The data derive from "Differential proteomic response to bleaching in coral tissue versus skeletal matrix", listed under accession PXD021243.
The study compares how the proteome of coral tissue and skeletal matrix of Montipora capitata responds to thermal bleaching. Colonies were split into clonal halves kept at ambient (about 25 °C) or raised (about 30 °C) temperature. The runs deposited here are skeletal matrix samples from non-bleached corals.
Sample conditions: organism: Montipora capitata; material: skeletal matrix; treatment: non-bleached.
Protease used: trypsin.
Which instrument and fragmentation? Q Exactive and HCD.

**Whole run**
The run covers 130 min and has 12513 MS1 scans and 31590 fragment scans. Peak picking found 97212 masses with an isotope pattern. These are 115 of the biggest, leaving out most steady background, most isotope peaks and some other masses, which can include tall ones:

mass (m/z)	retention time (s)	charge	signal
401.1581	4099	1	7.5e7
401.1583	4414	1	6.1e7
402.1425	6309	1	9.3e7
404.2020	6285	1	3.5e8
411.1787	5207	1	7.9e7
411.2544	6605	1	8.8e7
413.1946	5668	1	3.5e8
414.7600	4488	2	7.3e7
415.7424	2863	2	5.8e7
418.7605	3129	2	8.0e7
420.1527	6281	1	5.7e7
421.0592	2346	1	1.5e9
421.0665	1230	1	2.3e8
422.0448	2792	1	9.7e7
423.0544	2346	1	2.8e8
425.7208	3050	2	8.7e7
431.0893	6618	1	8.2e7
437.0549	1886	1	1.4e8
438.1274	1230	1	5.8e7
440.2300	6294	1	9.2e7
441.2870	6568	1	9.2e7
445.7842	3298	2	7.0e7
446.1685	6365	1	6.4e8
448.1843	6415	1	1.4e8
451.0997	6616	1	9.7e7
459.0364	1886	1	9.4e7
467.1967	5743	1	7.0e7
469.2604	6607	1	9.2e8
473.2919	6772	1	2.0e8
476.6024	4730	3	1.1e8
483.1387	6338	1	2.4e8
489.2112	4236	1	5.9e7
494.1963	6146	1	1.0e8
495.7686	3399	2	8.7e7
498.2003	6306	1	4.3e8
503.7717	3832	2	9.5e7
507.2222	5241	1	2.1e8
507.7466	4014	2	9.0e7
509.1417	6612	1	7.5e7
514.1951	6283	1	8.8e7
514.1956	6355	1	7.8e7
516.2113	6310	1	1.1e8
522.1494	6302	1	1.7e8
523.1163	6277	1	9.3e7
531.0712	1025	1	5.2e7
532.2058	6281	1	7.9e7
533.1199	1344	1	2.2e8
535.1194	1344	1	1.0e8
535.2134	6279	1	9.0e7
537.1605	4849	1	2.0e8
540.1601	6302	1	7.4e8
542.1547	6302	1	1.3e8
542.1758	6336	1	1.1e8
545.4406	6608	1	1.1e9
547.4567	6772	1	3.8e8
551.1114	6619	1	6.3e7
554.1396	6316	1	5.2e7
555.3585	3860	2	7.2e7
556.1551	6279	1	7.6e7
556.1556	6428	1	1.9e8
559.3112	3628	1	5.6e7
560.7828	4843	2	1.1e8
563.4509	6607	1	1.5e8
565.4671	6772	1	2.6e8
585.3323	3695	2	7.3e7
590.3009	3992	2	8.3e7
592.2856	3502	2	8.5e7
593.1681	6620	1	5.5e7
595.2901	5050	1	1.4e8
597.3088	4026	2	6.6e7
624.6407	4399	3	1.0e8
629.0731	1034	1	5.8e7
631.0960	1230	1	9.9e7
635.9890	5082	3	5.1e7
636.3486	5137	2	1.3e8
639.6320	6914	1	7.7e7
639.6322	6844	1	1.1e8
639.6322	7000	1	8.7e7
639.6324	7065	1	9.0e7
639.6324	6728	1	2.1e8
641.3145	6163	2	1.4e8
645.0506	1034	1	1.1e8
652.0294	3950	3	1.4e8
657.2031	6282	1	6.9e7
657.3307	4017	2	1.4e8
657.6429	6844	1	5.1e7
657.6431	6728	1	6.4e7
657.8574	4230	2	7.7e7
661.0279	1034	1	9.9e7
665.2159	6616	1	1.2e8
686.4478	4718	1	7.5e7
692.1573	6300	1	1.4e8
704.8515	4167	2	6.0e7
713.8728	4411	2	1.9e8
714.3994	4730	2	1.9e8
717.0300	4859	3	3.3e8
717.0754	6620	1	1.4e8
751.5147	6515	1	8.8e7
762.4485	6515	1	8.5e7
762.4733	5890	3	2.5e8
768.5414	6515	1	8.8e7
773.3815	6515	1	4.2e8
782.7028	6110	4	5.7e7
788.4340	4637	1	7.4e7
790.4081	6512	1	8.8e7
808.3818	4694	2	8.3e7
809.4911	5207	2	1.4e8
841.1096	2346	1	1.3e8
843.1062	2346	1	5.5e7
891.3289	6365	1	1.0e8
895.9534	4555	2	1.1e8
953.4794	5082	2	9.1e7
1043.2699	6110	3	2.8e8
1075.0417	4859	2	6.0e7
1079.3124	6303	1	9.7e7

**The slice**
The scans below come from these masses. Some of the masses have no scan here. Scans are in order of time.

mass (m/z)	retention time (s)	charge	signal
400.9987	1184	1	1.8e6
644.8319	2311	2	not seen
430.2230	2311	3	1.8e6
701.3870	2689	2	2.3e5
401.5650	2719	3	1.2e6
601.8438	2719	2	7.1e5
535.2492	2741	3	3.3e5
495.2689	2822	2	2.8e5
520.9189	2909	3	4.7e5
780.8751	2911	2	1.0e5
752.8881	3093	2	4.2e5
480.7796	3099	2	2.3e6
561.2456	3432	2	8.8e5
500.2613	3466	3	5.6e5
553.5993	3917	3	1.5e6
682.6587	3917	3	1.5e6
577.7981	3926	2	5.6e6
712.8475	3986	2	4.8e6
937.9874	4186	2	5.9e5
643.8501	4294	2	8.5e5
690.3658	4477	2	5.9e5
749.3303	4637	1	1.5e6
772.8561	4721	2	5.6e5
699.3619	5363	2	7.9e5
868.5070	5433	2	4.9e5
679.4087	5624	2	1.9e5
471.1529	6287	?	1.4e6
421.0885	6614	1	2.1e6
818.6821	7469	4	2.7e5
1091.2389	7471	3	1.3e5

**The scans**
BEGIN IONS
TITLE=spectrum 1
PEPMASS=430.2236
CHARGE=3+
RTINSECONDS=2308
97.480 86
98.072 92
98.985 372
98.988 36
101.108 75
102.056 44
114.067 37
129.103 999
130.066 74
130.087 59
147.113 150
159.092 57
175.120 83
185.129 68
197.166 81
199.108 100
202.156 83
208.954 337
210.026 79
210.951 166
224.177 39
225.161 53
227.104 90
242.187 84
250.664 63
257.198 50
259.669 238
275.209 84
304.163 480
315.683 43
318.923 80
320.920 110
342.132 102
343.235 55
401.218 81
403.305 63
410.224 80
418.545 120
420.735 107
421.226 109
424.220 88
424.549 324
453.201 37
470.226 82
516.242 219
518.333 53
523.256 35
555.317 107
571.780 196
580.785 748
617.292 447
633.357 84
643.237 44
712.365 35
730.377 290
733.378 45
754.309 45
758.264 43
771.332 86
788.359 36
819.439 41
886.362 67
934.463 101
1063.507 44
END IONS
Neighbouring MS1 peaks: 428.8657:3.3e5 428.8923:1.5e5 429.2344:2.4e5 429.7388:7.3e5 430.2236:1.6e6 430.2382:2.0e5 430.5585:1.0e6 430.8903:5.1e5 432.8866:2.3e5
Suggested sequence: KPEDWDDKKK
Probability correct: 0.99
Peak annotations: 101.108 (a1+); 102.056 (imm E); 129.103 (y1-H2O+); 130.087 (y1-NH3+); 147.113 (y1+); 159.092 (imm W); 202.156 (y3++); 227.104 (b4-NH3++); 250.664 (y4-H2O++); 257.198 (y2-H2O+); 259.669 (y4++); 275.209 (y2+); 342.132 (int PED); 401.218 (y6-H2O++); 403.305 (y3+); 410.224 (y6++); 424.220 (prec-H2O+++); 424.549 (prec-NH3+++); 453.201 (b4-NH3+); 470.226 (b4+); 518.333 (y4+); 523.256 (y8-H2O++); 571.780 (b9++); 580.785 (y9++); 633.357 (y5+); 643.237 (int PEDWD); 754.309 (b6-NH3+); 758.264 (int PEDWDD); 771.332 (b6+); 819.439 (y6+); 886.362 (b7+); 934.463 (y7+); 1063.507 (y8+)

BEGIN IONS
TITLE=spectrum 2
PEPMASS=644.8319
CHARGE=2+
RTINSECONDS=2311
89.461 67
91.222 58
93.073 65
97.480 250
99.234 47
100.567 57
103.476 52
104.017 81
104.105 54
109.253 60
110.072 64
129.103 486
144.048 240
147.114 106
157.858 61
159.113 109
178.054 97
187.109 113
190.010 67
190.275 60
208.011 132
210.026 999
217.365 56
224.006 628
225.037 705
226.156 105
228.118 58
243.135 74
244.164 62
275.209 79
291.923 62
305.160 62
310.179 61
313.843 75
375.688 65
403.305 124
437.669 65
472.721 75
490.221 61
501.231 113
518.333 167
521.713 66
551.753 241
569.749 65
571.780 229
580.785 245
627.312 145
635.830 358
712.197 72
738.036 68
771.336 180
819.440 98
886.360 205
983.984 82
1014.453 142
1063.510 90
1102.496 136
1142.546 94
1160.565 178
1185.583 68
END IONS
Same neutral mass as scan 1, at another charge and at about the same time. Recurring here: that scan's b9++, y1+, y2+, y3+, y4+, y6+, y8+ and y9++.
Suggested sequence: KPEDWDDKKK
Probability correct: 0.99
Peak annotations: 129.103 (y1-H2O+); 147.114 (y1+); 226.156 (b2+); 275.209 (y2+); 403.305 (y3+); 518.333 (y4+); 571.780 (b9++); 580.785 (y9++); 635.830 (prec-H2O++); 771.336 (b6+); 819.440 (y6+); 886.360 (b7+); 1014.453 (b8+); 1063.510 (y8+); 1142.546 (b9+); 1160.565 (y9+)

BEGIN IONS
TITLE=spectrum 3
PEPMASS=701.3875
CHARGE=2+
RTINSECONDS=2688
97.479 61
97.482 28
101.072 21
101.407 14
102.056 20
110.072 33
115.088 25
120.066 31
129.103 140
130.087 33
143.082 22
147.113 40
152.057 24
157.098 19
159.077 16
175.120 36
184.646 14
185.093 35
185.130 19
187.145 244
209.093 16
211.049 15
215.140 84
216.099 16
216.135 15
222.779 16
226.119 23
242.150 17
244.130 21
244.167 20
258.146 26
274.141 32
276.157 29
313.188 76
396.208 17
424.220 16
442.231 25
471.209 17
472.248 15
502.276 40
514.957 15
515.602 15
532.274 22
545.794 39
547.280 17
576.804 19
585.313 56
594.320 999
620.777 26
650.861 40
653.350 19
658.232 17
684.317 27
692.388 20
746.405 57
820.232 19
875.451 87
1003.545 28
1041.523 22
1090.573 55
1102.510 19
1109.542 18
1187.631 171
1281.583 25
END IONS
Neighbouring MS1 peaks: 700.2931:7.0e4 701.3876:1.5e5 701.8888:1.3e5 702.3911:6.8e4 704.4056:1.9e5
Suggested sequence: TLPSKETIQQEK
Probability correct: 0.99
Peak annotations: 101.072 (imm Q); 102.056 (imm E); 129.103 (y1-H2O+); 130.087 (y1-NH3+); 147.113 (y1+); 157.098 (int PS-CO); 185.093 (int PS); 187.145 (a2+); 215.140 (b2+); 216.135 (int SK); 242.150 (int IQ); 258.146 (y2-H2O+); 276.157 (y2+); 313.188 (int PSK); 442.231 (int PSKE); 502.276 (y8++); 532.274 (y4+); 545.794 (y9++); 585.313 (y10-H2O++); 594.320 (y10++); 650.861 (y11++); 746.405 (y6+); 875.451 (y7+); 1003.545 (y8+); 1090.573 (y9+); 1187.631 (y10+)

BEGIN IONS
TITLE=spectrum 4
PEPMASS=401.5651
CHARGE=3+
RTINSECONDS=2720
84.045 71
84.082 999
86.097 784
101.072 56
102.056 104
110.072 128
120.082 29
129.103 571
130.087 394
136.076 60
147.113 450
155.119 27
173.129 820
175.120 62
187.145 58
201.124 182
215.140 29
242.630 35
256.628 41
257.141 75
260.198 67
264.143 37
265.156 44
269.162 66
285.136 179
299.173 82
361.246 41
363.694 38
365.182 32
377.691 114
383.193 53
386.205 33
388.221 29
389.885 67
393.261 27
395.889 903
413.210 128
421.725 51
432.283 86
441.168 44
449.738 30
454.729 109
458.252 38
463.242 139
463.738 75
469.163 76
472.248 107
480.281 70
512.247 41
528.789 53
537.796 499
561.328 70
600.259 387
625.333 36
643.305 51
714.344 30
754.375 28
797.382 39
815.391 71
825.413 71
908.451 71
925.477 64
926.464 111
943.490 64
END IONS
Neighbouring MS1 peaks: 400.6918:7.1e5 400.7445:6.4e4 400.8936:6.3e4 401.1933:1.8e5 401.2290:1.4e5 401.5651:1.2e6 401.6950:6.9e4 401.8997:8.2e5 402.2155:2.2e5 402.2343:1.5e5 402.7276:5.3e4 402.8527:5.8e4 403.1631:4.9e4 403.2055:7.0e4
Suggested sequence: KDRELEATIK
Probability correct: 0.99
Peak annotations: 84.045 (imm E-H2O); 84.082 (imm K-NH3); 86.097 (imm L/I); 102.056 (imm E); 129.103 (y1-H2O+); 130.087 (y1-NH3+); 147.113 (y1+); 187.145 (int TI-CO); 215.140 (int TI); 256.628 (b4-NH3++); 260.198 (y2+); 361.246 (y3+); 377.691 (b6-NH3++); 386.205 (b6++); 395.889 (prec-NH3+++); 413.210 (b7-NH3++); 421.725 (b7++); 432.283 (y4+); 463.242 (b8-H2O++); 463.738 (b8-NH3++); 472.248 (b8++); 480.281 (y8++); 512.247 (b4-NH3+); 528.789 (b9++); 537.796 (y9++); 561.328 (y5+); 625.333 (b5-NH3+); 754.375 (b6-NH3+); 825.413 (b7-NH3+); 925.477 (b8-H2O+); 926.464 (b8-NH3+); 943.490 (b8+)

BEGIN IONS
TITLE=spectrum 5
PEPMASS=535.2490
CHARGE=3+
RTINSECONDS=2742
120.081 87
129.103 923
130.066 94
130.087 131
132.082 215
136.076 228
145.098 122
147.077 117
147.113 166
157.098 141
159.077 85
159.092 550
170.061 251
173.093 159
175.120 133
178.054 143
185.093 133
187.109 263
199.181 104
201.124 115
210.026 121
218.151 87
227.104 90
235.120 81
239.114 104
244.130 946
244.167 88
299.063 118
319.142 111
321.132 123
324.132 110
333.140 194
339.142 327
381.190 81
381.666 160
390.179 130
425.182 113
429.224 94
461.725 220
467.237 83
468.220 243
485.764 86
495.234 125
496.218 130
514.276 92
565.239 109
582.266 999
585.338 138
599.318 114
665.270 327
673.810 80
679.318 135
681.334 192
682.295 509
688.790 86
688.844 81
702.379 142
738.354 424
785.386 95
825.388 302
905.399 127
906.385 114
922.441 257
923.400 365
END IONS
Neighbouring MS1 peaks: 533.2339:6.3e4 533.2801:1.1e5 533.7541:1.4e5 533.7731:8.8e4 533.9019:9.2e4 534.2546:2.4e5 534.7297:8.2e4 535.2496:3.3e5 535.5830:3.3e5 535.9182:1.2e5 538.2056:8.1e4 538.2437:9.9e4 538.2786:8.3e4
Suggested sequence: WATHGEPSGVNSHPQ
Probability correct: 0.99
Peak annotations: 129.103 (int GV-CO); 145.098 (int AT-CO); 147.077 (y1+); 157.098 (int GV); 159.092 (imm W); 173.093 (int AT); 185.093 (int PS); 227.104 (y2-NH3+); 235.120 (int HP); 239.114 (int TH); 244.130 (y2+); 321.132 (int NSH-H2O); 324.132 (int HGE); 339.142 (int NSH); 381.190 (y3+); 390.179 (b7++); 425.182 (int THGE); 461.725 (y9++); 468.220 (y4+); 565.239 (y5-NH3+); 582.266 (y5+); 673.810 (y13++); 681.334 (y6+); 682.295 (b6+); 738.354 (y7+); 825.388 (y8+); 905.399 (b9-H2O+); 922.441 (y9+); 923.400 (b9+)

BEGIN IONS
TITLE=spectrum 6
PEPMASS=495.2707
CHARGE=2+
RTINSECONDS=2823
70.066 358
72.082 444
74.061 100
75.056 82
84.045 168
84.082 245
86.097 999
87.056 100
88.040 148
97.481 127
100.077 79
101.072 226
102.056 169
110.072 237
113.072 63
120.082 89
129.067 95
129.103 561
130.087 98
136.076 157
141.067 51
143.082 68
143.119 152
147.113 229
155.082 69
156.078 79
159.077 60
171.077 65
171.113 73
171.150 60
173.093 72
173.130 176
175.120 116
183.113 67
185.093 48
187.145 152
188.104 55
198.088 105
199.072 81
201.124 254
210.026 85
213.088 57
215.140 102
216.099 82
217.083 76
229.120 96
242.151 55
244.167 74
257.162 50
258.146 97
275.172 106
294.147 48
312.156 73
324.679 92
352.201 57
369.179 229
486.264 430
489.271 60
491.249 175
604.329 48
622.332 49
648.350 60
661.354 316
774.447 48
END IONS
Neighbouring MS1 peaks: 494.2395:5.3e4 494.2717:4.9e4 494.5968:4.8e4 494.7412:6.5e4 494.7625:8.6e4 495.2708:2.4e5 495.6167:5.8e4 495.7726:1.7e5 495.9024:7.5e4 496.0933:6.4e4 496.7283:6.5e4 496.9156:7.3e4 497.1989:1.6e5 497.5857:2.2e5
Suggested sequence: QSIGLSEQK
Probability correct: 0.99
Peak annotations: 84.045 (imm E-H2O); 84.082 (imm K-NH3); 86.097 (imm L/I); 101.072 (a1+); 102.056 (imm E); 129.103 (y1-H2O+); 130.087 (y1-NH3+); 147.113 (y1+); 188.104 (a2+); 198.088 (b2-H2O+); 199.072 (b2-NH3+); 216.099 (b2+); 257.162 (y2-H2O+); 258.146 (y2-NH3+); 275.172 (y2+); 312.156 (b3-NH3+); 369.179 (b4-NH3+); 486.264 (prec-H2O++); 491.249 (y4+); 604.329 (y5+); 661.354 (y6+)

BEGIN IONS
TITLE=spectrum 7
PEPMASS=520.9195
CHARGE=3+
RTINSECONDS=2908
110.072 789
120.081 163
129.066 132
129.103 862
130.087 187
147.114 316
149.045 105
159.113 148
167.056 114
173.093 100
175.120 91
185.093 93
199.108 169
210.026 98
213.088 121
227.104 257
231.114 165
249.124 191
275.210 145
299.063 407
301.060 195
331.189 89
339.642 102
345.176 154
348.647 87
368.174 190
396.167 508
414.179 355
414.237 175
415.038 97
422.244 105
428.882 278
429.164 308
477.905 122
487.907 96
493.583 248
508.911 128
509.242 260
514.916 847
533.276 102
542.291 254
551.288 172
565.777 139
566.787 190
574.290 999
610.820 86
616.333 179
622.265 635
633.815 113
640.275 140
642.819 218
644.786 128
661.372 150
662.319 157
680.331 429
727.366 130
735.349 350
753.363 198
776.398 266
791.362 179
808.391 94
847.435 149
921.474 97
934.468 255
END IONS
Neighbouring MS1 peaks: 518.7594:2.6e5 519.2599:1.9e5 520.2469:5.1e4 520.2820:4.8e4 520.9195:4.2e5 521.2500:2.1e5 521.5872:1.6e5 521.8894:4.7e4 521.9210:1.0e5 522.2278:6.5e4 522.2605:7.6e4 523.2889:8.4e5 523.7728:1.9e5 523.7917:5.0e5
Suggested sequence: PDTDPTASDAEWKK
Probability correct: 0.90
Peak annotations: 129.103 (y1-H2O+); 130.087 (y1-NH3+); 147.114 (y1+); 185.093 (a2+); 213.088 (b2+); 275.210 (y2+); 331.189 (y5++); 429.164 (b4+); 566.787 (y10++); 661.372 (y5+); 776.398 (y6+); 934.468 (y8+)

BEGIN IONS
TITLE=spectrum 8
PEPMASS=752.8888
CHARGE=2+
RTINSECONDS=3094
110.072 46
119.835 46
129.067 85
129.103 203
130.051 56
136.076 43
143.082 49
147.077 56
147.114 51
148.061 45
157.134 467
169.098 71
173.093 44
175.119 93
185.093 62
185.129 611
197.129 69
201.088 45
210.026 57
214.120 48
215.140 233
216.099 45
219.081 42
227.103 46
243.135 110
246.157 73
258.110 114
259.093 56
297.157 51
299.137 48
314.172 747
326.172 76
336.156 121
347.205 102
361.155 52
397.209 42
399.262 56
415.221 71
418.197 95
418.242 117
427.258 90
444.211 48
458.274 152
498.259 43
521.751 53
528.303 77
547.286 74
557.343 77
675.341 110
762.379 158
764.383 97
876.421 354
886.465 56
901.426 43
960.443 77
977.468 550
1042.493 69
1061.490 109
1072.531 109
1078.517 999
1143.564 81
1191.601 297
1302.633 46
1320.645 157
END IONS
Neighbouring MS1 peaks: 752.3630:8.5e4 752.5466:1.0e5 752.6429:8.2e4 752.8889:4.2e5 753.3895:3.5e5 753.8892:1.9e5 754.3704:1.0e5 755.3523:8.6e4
Suggested sequence: AIEITTNSQEATAR
Probability correct: 0.99
Peak annotations: 157.134 (a2+); 173.093 (int AT); 175.119 (y1+); 185.129 (b2+); 197.129 (int IT-H2O); 201.088 (int EA); 215.140 (int IT); 216.099 (int TN); 243.135 (int IE); 246.157 (y2+); 258.110 (int QE); 314.172 (b3+); 347.205 (y3+); 399.262 (a4+); 418.242 (y4+); 427.258 (b4+); 528.303 (b5+); 547.286 (y5+); 675.341 (y6+); 762.379 (y7+); 876.421 (y8+); 960.443 (y9-NH3+); 977.468 (y9+); 1061.490 (y10-NH3+); 1078.517 (y10+); 1191.601 (y11+); 1302.633 (y12-H2O+); 1320.645 (y12+)

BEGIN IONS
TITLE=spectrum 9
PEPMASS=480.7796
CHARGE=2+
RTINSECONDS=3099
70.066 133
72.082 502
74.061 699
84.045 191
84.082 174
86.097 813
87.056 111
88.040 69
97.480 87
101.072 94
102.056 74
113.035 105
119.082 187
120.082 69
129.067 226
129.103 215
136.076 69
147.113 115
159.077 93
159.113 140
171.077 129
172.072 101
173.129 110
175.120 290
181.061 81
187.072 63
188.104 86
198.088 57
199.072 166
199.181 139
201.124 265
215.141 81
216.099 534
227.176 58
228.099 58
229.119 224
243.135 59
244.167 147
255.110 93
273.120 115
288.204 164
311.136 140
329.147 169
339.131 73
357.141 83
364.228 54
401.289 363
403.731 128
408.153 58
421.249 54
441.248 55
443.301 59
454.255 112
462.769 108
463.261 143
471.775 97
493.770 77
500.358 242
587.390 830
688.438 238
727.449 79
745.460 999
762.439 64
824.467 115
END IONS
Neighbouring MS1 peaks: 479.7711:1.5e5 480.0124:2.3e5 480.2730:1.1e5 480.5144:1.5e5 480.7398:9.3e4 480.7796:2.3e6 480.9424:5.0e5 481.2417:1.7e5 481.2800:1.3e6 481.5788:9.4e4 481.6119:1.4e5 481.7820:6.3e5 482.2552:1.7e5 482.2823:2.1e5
Suggested sequence: TNGTSVIIR
Probability correct: 0.99
Peak annotations: 72.082 (imm V); 74.061 (a1+); 86.097 (imm L/I); 87.056 (imm N); 159.077 (int GT); 172.072 (int NG); 175.120 (y1+); 188.104 (a2+); 198.088 (b2-H2O+); 199.072 (b2-NH3+); 199.181 (int II-CO); 216.099 (b2+); 227.176 (int II); 255.110 (b3-H2O+); 273.120 (b3+); 288.204 (y2+); 357.141 (b4-NH3+); 364.228 (y7-H2O++); 401.289 (y3+); 421.249 (y8-H2O++); 471.775 (prec-H2O++); 500.358 (y4+); 587.390 (y5+); 688.438 (y6+); 727.449 (y7-H2O+); 745.460 (y7+)

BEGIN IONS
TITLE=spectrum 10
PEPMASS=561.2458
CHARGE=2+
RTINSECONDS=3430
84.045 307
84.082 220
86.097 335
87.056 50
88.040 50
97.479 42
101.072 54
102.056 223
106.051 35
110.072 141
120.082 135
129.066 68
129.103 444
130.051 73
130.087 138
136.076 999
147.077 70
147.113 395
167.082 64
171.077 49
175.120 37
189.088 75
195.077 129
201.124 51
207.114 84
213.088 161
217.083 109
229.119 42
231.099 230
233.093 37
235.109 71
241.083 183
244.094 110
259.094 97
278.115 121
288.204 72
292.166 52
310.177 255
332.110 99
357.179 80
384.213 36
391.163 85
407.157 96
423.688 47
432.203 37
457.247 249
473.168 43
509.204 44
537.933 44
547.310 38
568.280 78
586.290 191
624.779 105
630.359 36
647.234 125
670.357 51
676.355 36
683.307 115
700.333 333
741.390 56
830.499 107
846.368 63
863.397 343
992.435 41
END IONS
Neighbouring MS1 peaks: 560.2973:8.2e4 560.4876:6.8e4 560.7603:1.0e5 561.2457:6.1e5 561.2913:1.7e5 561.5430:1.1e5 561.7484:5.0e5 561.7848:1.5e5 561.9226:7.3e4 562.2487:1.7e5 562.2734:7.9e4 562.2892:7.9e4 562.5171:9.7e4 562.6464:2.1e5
Suggested sequence: EEYNEFYK
Probability correct: 0.99
Peak annotations: 84.045 (imm E-H2O); 84.082 (imm K-NH3); 87.056 (imm N); 102.056 (a1+); 120.082 (imm F); 129.103 (y1-H2O+); 130.087 (y1-NH3+); 136.076 (imm Y); 147.113 (y1+); 231.099 (a2+); 241.083 (b2-H2O+); 244.094 (int NE); 259.094 (b2+); 278.115 (int YN); 292.166 (y2-H2O+); 310.177 (y2+); 391.163 (int NEF); 407.157 (int EYN); 423.688 (y6-NH3++); 432.203 (y6++); 457.247 (y3+); 568.280 (y4-H2O+); 586.290 (y4+); 647.234 (b5-H2O+); 683.307 (y5-NH3+); 700.333 (y5+); 846.368 (y6-NH3+); 863.397 (y6+); 992.435 (y7+)

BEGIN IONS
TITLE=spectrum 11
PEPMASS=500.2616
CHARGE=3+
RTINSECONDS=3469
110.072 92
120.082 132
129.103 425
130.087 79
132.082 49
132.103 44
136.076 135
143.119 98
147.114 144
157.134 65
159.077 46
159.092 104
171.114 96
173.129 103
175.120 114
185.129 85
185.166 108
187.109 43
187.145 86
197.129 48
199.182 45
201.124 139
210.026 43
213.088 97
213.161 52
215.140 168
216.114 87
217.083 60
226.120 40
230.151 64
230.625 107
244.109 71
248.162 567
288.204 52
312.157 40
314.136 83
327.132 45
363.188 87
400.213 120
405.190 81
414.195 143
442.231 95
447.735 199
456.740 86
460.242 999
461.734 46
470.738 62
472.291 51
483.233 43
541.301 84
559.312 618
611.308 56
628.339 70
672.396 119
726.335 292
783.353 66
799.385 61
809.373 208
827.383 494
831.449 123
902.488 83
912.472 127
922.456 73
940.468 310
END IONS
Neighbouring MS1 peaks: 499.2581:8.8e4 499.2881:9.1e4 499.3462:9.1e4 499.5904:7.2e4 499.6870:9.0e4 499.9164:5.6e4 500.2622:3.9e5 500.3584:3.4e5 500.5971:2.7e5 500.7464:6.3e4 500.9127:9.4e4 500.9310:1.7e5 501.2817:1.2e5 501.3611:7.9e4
Suggested sequence: GWRPGGDTIVPDTK
Probability correct: 0.99
Peak annotations: 129.103 (y1-H2O+); 130.087 (y1-NH3+); 147.114 (y1+); 159.092 (imm W); 185.166 (int IV-CO); 187.145 (int TI-CO); 197.129 (int VP); 213.088 (int PD); 213.161 (int IV); 215.140 (int TI); 216.114 (a2+); 217.083 (int DT); 230.151 (y2-H2O+); 230.625 (y4++); 244.109 (b2+); 248.162 (y2+); 312.157 (int VPD); 314.136 (int PDT); 327.132 (int PGGD); 363.188 (y3+); 400.213 (b3+); 405.190 (b8-H2O++); 414.195 (b8++); 442.231 (y4-H2O+); 460.242 (y4+); 461.734 (b9-H2O++); 470.738 (b9++); 541.301 (y5-H2O+); 559.312 (y5+); 611.308 (b6+); 628.339 (y12++); 672.396 (y6+); 726.335 (b7+); 799.385 (a8+); 809.373 (b8-H2O+); 827.383 (b8+); 912.472 (a9+); 922.456 (b9-H2O+); 940.468 (b9+)

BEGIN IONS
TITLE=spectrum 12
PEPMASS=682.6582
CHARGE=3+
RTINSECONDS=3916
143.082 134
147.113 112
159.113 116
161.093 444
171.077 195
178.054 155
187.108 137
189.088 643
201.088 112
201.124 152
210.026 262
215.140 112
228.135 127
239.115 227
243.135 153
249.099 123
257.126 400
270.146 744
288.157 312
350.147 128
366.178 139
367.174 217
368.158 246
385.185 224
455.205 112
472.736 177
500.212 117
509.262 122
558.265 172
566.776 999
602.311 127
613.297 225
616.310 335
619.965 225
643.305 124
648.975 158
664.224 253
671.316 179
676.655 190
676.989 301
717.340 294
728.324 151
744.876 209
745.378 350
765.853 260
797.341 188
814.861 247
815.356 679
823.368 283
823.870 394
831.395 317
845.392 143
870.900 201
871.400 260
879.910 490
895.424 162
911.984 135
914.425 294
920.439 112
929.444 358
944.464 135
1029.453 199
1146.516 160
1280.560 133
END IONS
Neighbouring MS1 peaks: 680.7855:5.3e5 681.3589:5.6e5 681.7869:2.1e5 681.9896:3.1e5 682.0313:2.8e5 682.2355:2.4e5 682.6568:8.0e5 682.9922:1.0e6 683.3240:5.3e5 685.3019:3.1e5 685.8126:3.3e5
Suggested sequence: TSVIDHINHDVSDLDQHT
Probability correct: 0.99
Peak annotations: 159.113 (int SV-CO); 161.093 (a2+); 171.077 (b2-H2O+); 187.108 (int SV); 189.088 (b2+); 228.135 (int IN); 239.115 (y2-H2O+); 257.126 (y2+); 270.146 (b3-H2O+); 288.157 (b3+); 366.178 (int IDH); 367.174 (y3-H2O+); 368.158 (y3-NH3+); 385.185 (y3+); 500.212 (y4+); 509.262 (b9++); 558.265 (b10-NH3++); 566.776 (b10++); 613.297 (y5+); 616.310 (b11++); 619.965 (y16+++); 648.975 (y17+++); 676.655 (prec-H2O+++); 676.989 (prec-NH3+++); 717.340 (b13++); 728.324 (y6+); 765.853 (y13++); 797.341 (y7-H2O+); 814.861 (y14-NH3++); 815.356 (y7+); 823.368 (y14++); 823.870 (y14++ iso1); 831.395 (b15++); 870.900 (y15-H2O++); 871.400 (y15-NH3++); 879.910 (y15++); 895.424 (b16++); 914.425 (y8+); 920.439 (y16-H2O++); 929.444 (y16++); 1029.453 (y9+); 1280.560 (y11+)

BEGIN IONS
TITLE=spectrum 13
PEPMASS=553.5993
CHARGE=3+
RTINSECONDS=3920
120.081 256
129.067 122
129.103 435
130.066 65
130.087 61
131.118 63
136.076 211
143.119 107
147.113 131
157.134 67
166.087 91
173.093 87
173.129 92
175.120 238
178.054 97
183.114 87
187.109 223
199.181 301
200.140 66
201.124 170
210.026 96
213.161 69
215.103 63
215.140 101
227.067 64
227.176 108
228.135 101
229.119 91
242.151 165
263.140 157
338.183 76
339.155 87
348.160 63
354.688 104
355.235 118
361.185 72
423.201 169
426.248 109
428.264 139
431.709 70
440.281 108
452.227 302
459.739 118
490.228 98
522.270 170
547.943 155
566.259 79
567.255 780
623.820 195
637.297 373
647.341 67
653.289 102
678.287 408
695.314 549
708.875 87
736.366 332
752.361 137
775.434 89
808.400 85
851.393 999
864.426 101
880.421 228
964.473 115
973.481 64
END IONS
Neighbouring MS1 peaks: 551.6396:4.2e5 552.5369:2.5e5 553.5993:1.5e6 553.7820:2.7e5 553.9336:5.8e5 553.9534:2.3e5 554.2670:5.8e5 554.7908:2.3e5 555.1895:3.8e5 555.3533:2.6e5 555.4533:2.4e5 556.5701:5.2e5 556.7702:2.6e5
Suggested sequence: DGLHVDVDLQDNYR
Probability correct: 0.99
Peak annotations: 136.076 (imm Y); 175.120 (y1+); 187.109 (int VD-CO); 201.124 (int DL-CO); 215.103 (int VD); 229.119 (int DL); 242.151 (int LQ); 338.183 (y2+); 339.155 (y5-H2O++); 348.160 (y5++); 423.201 (b4+); 452.227 (y3+); 522.270 (b5+); 567.255 (y4+); 637.297 (b6+); 678.287 (y5-NH3+); 695.314 (y5+); 736.366 (b7+); 808.400 (y6+); 851.393 (b8+); 964.473 (b9+)

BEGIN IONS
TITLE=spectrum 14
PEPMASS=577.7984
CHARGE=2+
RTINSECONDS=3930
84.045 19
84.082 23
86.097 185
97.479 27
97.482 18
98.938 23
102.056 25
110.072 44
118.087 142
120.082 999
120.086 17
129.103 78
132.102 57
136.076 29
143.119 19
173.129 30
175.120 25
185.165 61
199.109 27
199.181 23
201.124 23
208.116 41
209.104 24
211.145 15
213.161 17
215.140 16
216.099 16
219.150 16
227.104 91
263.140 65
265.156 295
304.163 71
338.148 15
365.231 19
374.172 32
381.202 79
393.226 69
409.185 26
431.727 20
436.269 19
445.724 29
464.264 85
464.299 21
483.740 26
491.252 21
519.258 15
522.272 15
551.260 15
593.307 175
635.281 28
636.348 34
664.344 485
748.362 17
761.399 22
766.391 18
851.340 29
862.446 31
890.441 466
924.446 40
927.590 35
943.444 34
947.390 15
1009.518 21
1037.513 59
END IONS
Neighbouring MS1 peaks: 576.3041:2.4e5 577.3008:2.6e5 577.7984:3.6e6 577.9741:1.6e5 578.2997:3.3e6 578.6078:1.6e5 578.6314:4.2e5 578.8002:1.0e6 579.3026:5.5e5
Suggested sequence: AAIHAEAPEFV
Probability correct: 0.99
Peak annotations: 84.045 (imm E-H2O); 86.097 (imm L/I); 102.056 (imm E); 110.072 (imm H); 118.087 (y1+); 120.082 (imm F); 199.109 (int PE-CO); 209.104 (int HA); 227.104 (int PE); 265.156 (y2+); 338.148 (int HAE); 365.231 (a4+); 374.172 (int PEF); 381.202 (b8++); 393.226 (b4+); 409.185 (int HAEA); 436.269 (a5+); 445.724 (b9++); 464.264 (b5+); 491.252 (y4+); 519.258 (b10++); 593.307 (b6+); 636.348 (a7+); 664.344 (b7+); 761.399 (b8+); 862.446 (a9+); 890.441 (b9+); 1009.518 (a10+); 1037.513 (b10+)

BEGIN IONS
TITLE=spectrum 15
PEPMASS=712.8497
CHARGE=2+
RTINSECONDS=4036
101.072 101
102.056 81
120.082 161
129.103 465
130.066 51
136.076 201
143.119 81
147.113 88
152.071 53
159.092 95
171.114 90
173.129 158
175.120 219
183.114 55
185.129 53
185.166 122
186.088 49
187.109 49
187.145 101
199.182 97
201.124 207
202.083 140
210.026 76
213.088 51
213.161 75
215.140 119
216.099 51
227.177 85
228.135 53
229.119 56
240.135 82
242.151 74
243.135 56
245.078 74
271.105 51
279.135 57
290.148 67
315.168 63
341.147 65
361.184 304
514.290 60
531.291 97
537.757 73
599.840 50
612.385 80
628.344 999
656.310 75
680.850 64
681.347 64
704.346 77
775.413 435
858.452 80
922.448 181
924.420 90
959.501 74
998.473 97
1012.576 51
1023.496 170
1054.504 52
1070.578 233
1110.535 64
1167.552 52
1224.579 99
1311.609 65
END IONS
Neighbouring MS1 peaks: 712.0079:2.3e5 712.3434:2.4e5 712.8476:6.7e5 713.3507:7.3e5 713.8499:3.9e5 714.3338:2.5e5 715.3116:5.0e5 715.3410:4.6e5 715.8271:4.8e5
Suggested sequence: LSGGSTM[Oxidation]FPGIADR
Probability correct: 0.99
Peak annotations: 120.082 (imm F); 143.119 (int GI-CO); 171.114 (int GI); 173.129 (a2+); 175.120 (y1+); 183.114 (b2-H2O+); 185.129 (int IA); 201.124 (b2+); 202.083 (int SGG); 240.135 (b3-H2O+); 242.151 (int GIA); 290.148 (y2+); 315.168 (b4+); 361.184 (y3+); 531.291 (y5+); 628.344 (y6+); 656.310 (y13++); 680.850 (prec-CH4SO++); 681.347 (prec-CH4SO++ iso1); 775.413 (y7+); 858.452 (y8-CH4SO+); 922.448 (y8+); 959.501 (y9-CH4SO+); 1023.496 (y9+); 1110.535 (y10+); 1167.552 (y11+); 1224.579 (y12+); 1311.609 (y13+)

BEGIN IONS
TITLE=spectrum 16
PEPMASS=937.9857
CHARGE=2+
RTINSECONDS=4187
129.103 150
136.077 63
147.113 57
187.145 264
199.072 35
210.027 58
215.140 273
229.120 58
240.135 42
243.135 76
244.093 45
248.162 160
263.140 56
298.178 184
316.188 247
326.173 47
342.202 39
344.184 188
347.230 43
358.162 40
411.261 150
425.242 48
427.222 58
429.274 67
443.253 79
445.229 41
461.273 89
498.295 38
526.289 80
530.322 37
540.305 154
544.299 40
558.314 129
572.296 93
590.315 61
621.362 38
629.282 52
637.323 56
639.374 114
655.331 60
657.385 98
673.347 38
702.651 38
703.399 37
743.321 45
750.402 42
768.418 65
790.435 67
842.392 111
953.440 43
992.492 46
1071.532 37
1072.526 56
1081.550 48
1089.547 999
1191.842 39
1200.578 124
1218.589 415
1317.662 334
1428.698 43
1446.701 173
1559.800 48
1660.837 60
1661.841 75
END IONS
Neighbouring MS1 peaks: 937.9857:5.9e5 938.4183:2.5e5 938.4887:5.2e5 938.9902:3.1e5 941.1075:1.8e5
Suggested sequence: TITLEVEPSDSIENVKT
Probability correct: 0.99
Peak annotations: 187.145 (a2+); 215.140 (b2+); 229.120 (int EV); 243.135 (int LE); 244.093 (int EN); 248.162 (y2+); 298.178 (b3-H2O+); 316.188 (b3+); 326.173 (int VEP); 342.202 (int LEV); 344.184 (int TLE); 347.230 (y3+); 358.162 (int EVE); 411.261 (b4-H2O+); 429.274 (b4+); 443.253 (int TLEV); 461.273 (y4+); 530.322 (a5+); 540.305 (b5-H2O+); 558.314 (b5+); 590.315 (y5+); 629.282 (int PSDSIE); 639.374 (b6-H2O+); 657.385 (b6+); 703.399 (y6+); 768.418 (b7-H2O+); 790.435 (y7+); 992.492 (y9+); 1071.532 (y10-H2O+); 1072.526 (y10-NH3+); 1089.547 (y10+); 1200.578 (y11-H2O+); 1218.589 (y11+); 1317.662 (y12+); 1428.698 (y13-H2O+); 1446.701 (y13+); 1559.800 (y14+); 1660.837 (y15+); 1661.841 (y15+ iso1)

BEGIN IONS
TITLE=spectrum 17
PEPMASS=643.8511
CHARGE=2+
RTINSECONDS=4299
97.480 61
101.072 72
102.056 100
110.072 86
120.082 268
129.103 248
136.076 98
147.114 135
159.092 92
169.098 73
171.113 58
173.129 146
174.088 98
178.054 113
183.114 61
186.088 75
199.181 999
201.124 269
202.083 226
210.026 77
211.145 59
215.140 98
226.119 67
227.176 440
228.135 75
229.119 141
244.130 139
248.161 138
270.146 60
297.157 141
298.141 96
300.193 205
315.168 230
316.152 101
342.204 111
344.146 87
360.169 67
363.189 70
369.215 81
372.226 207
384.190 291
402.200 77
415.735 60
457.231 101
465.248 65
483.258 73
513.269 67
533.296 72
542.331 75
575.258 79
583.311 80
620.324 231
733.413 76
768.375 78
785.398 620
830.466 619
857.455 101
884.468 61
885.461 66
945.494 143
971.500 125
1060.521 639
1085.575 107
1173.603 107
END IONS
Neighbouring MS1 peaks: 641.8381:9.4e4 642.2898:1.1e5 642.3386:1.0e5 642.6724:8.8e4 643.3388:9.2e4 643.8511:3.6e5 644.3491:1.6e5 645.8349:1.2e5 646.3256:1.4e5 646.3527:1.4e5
Suggested sequence: LLDDPLSAVDTK
Probability correct: 0.99
Peak annotations: 129.103 (y1-H2O+); 147.114 (y1+); 199.181 (a2+); 227.176 (b2+); 248.161 (y2+); 298.141 (int VDT-H2O); 316.152 (int VDT); 342.204 (b3+); 344.146 (int LDD); 363.189 (y3+); 369.215 (int PLSA); 415.735 (y8++); 457.231 (b4+); 533.296 (y5+); 583.311 (int PLSAVD); 620.324 (y6+); 733.413 (y7+); 830.466 (y8+); 945.494 (y9+); 1060.521 (y10+); 1173.603 (y11+)

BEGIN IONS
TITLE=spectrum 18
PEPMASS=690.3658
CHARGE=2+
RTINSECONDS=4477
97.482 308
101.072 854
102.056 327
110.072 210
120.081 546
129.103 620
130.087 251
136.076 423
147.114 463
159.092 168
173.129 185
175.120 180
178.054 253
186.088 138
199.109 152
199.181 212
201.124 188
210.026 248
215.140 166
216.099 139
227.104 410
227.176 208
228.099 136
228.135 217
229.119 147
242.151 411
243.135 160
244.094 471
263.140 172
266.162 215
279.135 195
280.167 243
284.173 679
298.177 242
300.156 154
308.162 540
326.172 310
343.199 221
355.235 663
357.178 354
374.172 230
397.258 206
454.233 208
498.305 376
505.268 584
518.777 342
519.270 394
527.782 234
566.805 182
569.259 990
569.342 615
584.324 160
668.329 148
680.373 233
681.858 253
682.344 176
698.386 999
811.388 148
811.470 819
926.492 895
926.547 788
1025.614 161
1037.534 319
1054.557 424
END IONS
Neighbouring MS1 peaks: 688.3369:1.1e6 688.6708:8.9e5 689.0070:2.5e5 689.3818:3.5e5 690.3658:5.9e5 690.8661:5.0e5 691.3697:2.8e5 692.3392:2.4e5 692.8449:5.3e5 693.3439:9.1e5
Suggested sequence: [Gln->pyro-Glu]-QTIQDLEATIHK
Probability correct: 0.99
Peak annotations: 101.072 (imm Q); 102.056 (imm E); 110.072 (imm H); 129.103 (y1-H2O+); 130.087 (y1-NH3+); 147.114 (y1+); 201.124 (int DL-CO); 215.140 (int TI); 216.099 (int QD-CO); 229.119 (int DL); 242.151 (int IQ); 243.135 (int LE); 244.094 (int QD); 266.162 (y2-H2O+); 284.173 (y2+); 298.177 (a3+); 308.162 (b3-H2O+); 326.172 (b3+); 343.199 (int TIQ); 357.178 (int IQD); 397.258 (y3+); 454.233 (b4+); 498.305 (y4+); 518.777 (y9-H2O++); 519.270 (y9-NH3++); 527.782 (y9++); 569.259 (b5+); 569.342 (y5+); 584.324 (y10++); 680.373 (y6-H2O+); 681.858 (prec-NH3++); 682.344 (b6+); 698.386 (y6+); 811.388 (b7+); 811.470 (y7+); 926.492 (y8+); 1037.534 (y9-NH3+); 1054.557 (y9+)

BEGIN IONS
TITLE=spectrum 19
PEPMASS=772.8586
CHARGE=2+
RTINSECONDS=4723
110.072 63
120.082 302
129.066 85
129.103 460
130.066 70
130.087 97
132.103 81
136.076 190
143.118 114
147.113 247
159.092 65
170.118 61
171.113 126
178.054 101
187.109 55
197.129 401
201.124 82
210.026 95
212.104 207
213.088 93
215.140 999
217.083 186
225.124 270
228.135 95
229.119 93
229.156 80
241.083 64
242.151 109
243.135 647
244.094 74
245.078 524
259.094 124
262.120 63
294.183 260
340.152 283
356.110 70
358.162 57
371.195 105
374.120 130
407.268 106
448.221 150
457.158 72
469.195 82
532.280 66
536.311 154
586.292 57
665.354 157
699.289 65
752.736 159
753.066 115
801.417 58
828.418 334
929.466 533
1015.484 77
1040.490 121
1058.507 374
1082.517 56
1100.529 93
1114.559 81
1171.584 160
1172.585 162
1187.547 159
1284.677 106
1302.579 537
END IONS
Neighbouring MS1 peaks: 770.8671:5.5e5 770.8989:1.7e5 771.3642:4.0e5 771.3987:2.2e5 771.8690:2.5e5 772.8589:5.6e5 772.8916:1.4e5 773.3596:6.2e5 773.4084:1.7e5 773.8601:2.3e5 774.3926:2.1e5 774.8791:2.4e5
Suggested sequence: EIDEETYEELFK
Probability correct: 0.99
Peak annotations: 120.082 (imm F); 129.103 (y1-H2O+); 130.087 (y1-NH3+); 136.076 (imm Y); 147.113 (y1+); 201.124 (int ID-CO); 215.140 (a2+); 217.083 (int DE-CO); 225.124 (b2-H2O+); 229.119 (int ID); 241.083 (int EE-H2O); 243.135 (b2+); 245.078 (int DE); 259.094 (int EE); 294.183 (y2+); 340.152 (b3-H2O+); 356.110 (int DEE-H2O); 358.162 (b3+); 374.120 (int DEE); 407.268 (y3+); 469.195 (b4-H2O+); 536.311 (y4+); 665.354 (y5+); 699.289 (b6-H2O+); 828.418 (y6+); 929.466 (y7+); 1040.490 (y8-H2O+); 1058.507 (y8+); 1187.547 (y9+); 1302.579 (y10+)

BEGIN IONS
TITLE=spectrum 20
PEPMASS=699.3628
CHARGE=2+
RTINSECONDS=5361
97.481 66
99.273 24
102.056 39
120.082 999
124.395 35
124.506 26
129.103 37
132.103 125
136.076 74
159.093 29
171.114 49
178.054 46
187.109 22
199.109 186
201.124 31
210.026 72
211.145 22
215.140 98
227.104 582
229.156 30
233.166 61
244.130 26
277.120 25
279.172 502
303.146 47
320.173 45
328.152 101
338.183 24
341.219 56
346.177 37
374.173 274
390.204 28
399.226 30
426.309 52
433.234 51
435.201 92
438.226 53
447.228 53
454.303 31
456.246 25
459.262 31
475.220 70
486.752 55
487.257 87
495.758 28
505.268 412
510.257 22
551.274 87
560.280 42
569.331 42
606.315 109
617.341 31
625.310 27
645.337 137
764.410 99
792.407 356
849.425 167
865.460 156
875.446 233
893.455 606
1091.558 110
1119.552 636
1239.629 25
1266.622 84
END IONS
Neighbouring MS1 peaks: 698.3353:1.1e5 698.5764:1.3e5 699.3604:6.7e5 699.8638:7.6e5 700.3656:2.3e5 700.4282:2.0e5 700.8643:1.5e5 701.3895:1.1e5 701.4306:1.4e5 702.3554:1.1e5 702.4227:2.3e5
Suggested sequence: YRDPLFTPEFI
Probability correct: 0.99
Peak annotations: 102.056 (imm E); 120.082 (imm F); 132.103 (y1+); 136.076 (imm Y); 171.114 (int TP-CO); 199.109 (int TP); 211.145 (int PL); 227.104 (int PE); 277.120 (int EF); 279.172 (y2+); 303.146 (b2-NH3+); 320.173 (b2+); 328.152 (int TPE); 346.177 (int FTP); 374.173 (int PEF); 390.204 (y3-H2O+); 435.201 (b3+); 438.226 (b7-H2O++); 447.228 (b7++); 459.262 (int PLFT); 475.220 (int FTPE); 486.752 (b8-H2O++); 487.257 (y4-H2O+); 495.758 (b8++); 505.268 (y4+); 551.274 (b9-H2O++); 560.280 (b9++); 606.315 (y5+); 617.341 (a5+); 645.337 (b5+); 764.410 (a6+); 792.407 (b6+); 865.460 (a7+); 875.446 (b7-H2O+); 893.455 (b7+); 1091.558 (a9+); 1119.552 (b9+); 1266.622 (b10+)

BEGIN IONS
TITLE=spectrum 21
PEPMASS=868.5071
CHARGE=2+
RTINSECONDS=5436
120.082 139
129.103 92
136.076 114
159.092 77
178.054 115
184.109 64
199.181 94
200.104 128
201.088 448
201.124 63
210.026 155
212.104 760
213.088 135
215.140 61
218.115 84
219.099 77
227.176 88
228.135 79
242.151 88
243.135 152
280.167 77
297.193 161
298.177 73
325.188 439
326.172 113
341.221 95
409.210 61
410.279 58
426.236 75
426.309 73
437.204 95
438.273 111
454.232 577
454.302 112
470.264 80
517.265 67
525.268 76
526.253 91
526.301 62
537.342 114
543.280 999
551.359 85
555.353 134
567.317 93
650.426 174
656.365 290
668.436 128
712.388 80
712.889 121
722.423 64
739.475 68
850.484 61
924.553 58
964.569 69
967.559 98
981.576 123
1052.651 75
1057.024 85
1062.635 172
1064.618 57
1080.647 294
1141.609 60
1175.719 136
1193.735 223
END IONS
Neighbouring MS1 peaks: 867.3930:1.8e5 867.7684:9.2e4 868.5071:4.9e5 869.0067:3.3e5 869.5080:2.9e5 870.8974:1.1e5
Suggested sequence: LLAGVTIAQGGVLPN[Deamidated]IQA
Probability correct: 0.80
Could also be: LLAGVTIAQGGVLPNIQ[Deamidated]A (prob. 0.10)
These differ only in where the modification sits.
Peak annotations, assuming the first: 199.181 (a2+); 200.104 (y2-H2O+); 201.088 (y2-NH3+); 201.124 (int VT); 213.088 (int PN[Deamidated]); 215.140 (int TI); 218.115 (y2+); 227.176 (b2+); 228.135 (int AGV); 242.151 (int IQ); 326.172 (int LPN[Deamidated]); 341.221 (int LAGV); 426.309 (a5+); 454.232 (int PN[Deamidated]IQ); 454.302 (b5+); 526.253 (y5-NH3+); 537.342 (b6-H2O+); 543.280 (y5+); 555.353 (b6+); 650.426 (b7-H2O+); 656.365 (y6+); 668.436 (b7+); 739.475 (b8+); 924.553 (b10+); 981.576 (b11+); 1052.651 (a12+); 1062.635 (b12-H2O+); 1080.647 (b12+); 1175.719 (b13-H2O+); 1193.735 (b13+)

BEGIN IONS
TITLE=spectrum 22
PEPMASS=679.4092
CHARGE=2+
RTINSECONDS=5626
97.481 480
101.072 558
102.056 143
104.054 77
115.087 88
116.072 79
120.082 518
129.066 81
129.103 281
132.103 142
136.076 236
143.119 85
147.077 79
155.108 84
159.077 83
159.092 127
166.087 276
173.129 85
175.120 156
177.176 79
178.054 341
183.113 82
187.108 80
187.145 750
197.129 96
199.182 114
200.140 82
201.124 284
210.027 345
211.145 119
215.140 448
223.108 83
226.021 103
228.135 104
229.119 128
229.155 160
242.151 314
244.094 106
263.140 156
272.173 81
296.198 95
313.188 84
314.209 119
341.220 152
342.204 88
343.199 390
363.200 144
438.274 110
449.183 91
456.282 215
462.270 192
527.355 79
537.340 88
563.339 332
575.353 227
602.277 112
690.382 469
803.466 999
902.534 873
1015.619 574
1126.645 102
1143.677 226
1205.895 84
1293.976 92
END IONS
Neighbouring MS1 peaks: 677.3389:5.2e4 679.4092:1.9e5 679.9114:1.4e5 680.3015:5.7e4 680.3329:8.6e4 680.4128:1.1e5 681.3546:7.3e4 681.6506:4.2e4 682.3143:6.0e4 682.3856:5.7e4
Suggested sequence: TLQLVLDLVTSR
Probability correct: 0.99
Peak annotations: 101.072 (imm Q); 173.129 (int VT-CO); 175.120 (y1+); 183.113 (int VT-H2O); 187.145 (a2+); 197.129 (b2-H2O+); 201.124 (int VT); 215.140 (b2+); 229.119 (int LD); 242.151 (int LQ); 296.198 (int LVT-H2O); 314.209 (int LVT); 341.220 (int QLV); 342.204 (int LDL); 343.199 (b3+); 363.200 (y3+); 438.274 (b4-H2O+); 456.282 (b4+); 462.270 (y4+); 537.340 (b5-H2O+); 563.339 (y10-H2O++); 575.353 (y5+); 690.382 (y6+); 803.466 (y7+); 902.534 (y8+); 1015.619 (y9+); 1126.645 (y10-NH3+); 1143.677 (y10+)

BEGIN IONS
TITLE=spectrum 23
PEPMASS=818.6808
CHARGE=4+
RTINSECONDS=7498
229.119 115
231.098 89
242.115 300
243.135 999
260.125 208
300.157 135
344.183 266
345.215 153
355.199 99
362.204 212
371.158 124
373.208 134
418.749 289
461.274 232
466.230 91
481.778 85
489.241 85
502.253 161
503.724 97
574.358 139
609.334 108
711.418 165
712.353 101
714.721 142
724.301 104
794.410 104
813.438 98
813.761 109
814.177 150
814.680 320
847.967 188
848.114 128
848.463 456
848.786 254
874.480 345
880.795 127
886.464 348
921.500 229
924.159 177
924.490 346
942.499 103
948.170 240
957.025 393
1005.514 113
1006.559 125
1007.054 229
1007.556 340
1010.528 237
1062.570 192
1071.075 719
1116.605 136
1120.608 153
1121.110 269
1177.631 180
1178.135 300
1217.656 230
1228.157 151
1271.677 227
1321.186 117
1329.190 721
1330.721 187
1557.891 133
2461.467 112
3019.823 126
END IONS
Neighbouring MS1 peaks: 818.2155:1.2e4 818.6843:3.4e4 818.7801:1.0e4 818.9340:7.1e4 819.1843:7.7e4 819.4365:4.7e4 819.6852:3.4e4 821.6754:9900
Suggested sequence: IETSALDSTNVEVAFHNILTEIYHIVSQK
Probability correct: 0.99
Peak annotations: 229.119 (int LD); 231.098 (int ET); 242.115 (int TSA-H2O); 243.135 (b2+); 260.125 (int TSA); 300.157 (int ALD); 344.183 (b3+); 362.204 (y3+); 373.208 (int TSAL); 461.274 (y4+); 502.253 (b5+); 574.358 (y5+); 609.334 (y10++); 711.418 (y6+); 712.353 (b7-H2O+); 814.177 (prec-H2O++++); 847.967 (y14++); 848.114 (y22+++); 874.480 (y7+); 886.464 (y23+++); 921.500 (y15++); 924.159 (y24+++); 924.490 (y24+++ iso1); 957.025 (y16++); 1006.559 (y17++); 1007.054 (y17++ iso1); 1007.556 (y17++ iso2); 1010.528 (y27+++); 1062.570 (y18-NH3++); 1071.075 (y18++); 1116.605 (y9+); 1120.608 (y19++); 1121.110 (y19++ iso1); 1177.631 (y20++); 1178.135 (y20++ iso1); 1217.656 (y10+); 1228.157 (y21++); 1271.677 (y22++); 1329.190 (y23++)

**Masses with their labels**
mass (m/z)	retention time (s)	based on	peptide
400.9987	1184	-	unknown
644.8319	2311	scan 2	KPEDWDDKKK
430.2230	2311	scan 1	KPEDWDDKKK
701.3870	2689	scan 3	TLPSKETIQQEK
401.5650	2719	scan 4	KDRELEATIK
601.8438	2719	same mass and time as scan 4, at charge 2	KDRELEATIK
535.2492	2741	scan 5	WATHGEPSGVNSHPQ
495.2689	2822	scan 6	QSIGLSEQK
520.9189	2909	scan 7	PDTDPTASDAEWKK
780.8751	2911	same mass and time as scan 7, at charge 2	PDTDPTASDAEWKK
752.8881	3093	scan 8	AIEITTNSQEATAR
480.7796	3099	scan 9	TNGTSVIIR
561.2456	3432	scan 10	EEYNEFYK
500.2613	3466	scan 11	GWRPGGDTIVPDTK
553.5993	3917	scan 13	DGLHVDVDLQDNYR
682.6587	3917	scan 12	TSVIDHINHDVSDLDQHT
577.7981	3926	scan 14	AAIHAEAPEFV
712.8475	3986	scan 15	LSGGSTM[Oxidation]FPGIADR
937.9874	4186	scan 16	TITLEVEPSDSIENVKT
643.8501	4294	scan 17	LLDDPLSAVDTK
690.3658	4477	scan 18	[Gln->pyro-Glu]-QTIQDLEATIHK
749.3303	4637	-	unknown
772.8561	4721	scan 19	EIDEETYEELFK
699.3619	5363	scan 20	YRDPLFTPEFI
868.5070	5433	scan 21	LLAGVTIAQGGVLPN[Deamidated]IQA (site uncertain)
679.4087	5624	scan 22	TLQLVLDLVTSR
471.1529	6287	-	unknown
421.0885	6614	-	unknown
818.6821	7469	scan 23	IETSALDSTNVEVAFHNILTEIYHIVSQK
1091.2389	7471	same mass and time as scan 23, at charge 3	IETSALDSTNVEVAFHNILTEIYHIVSQK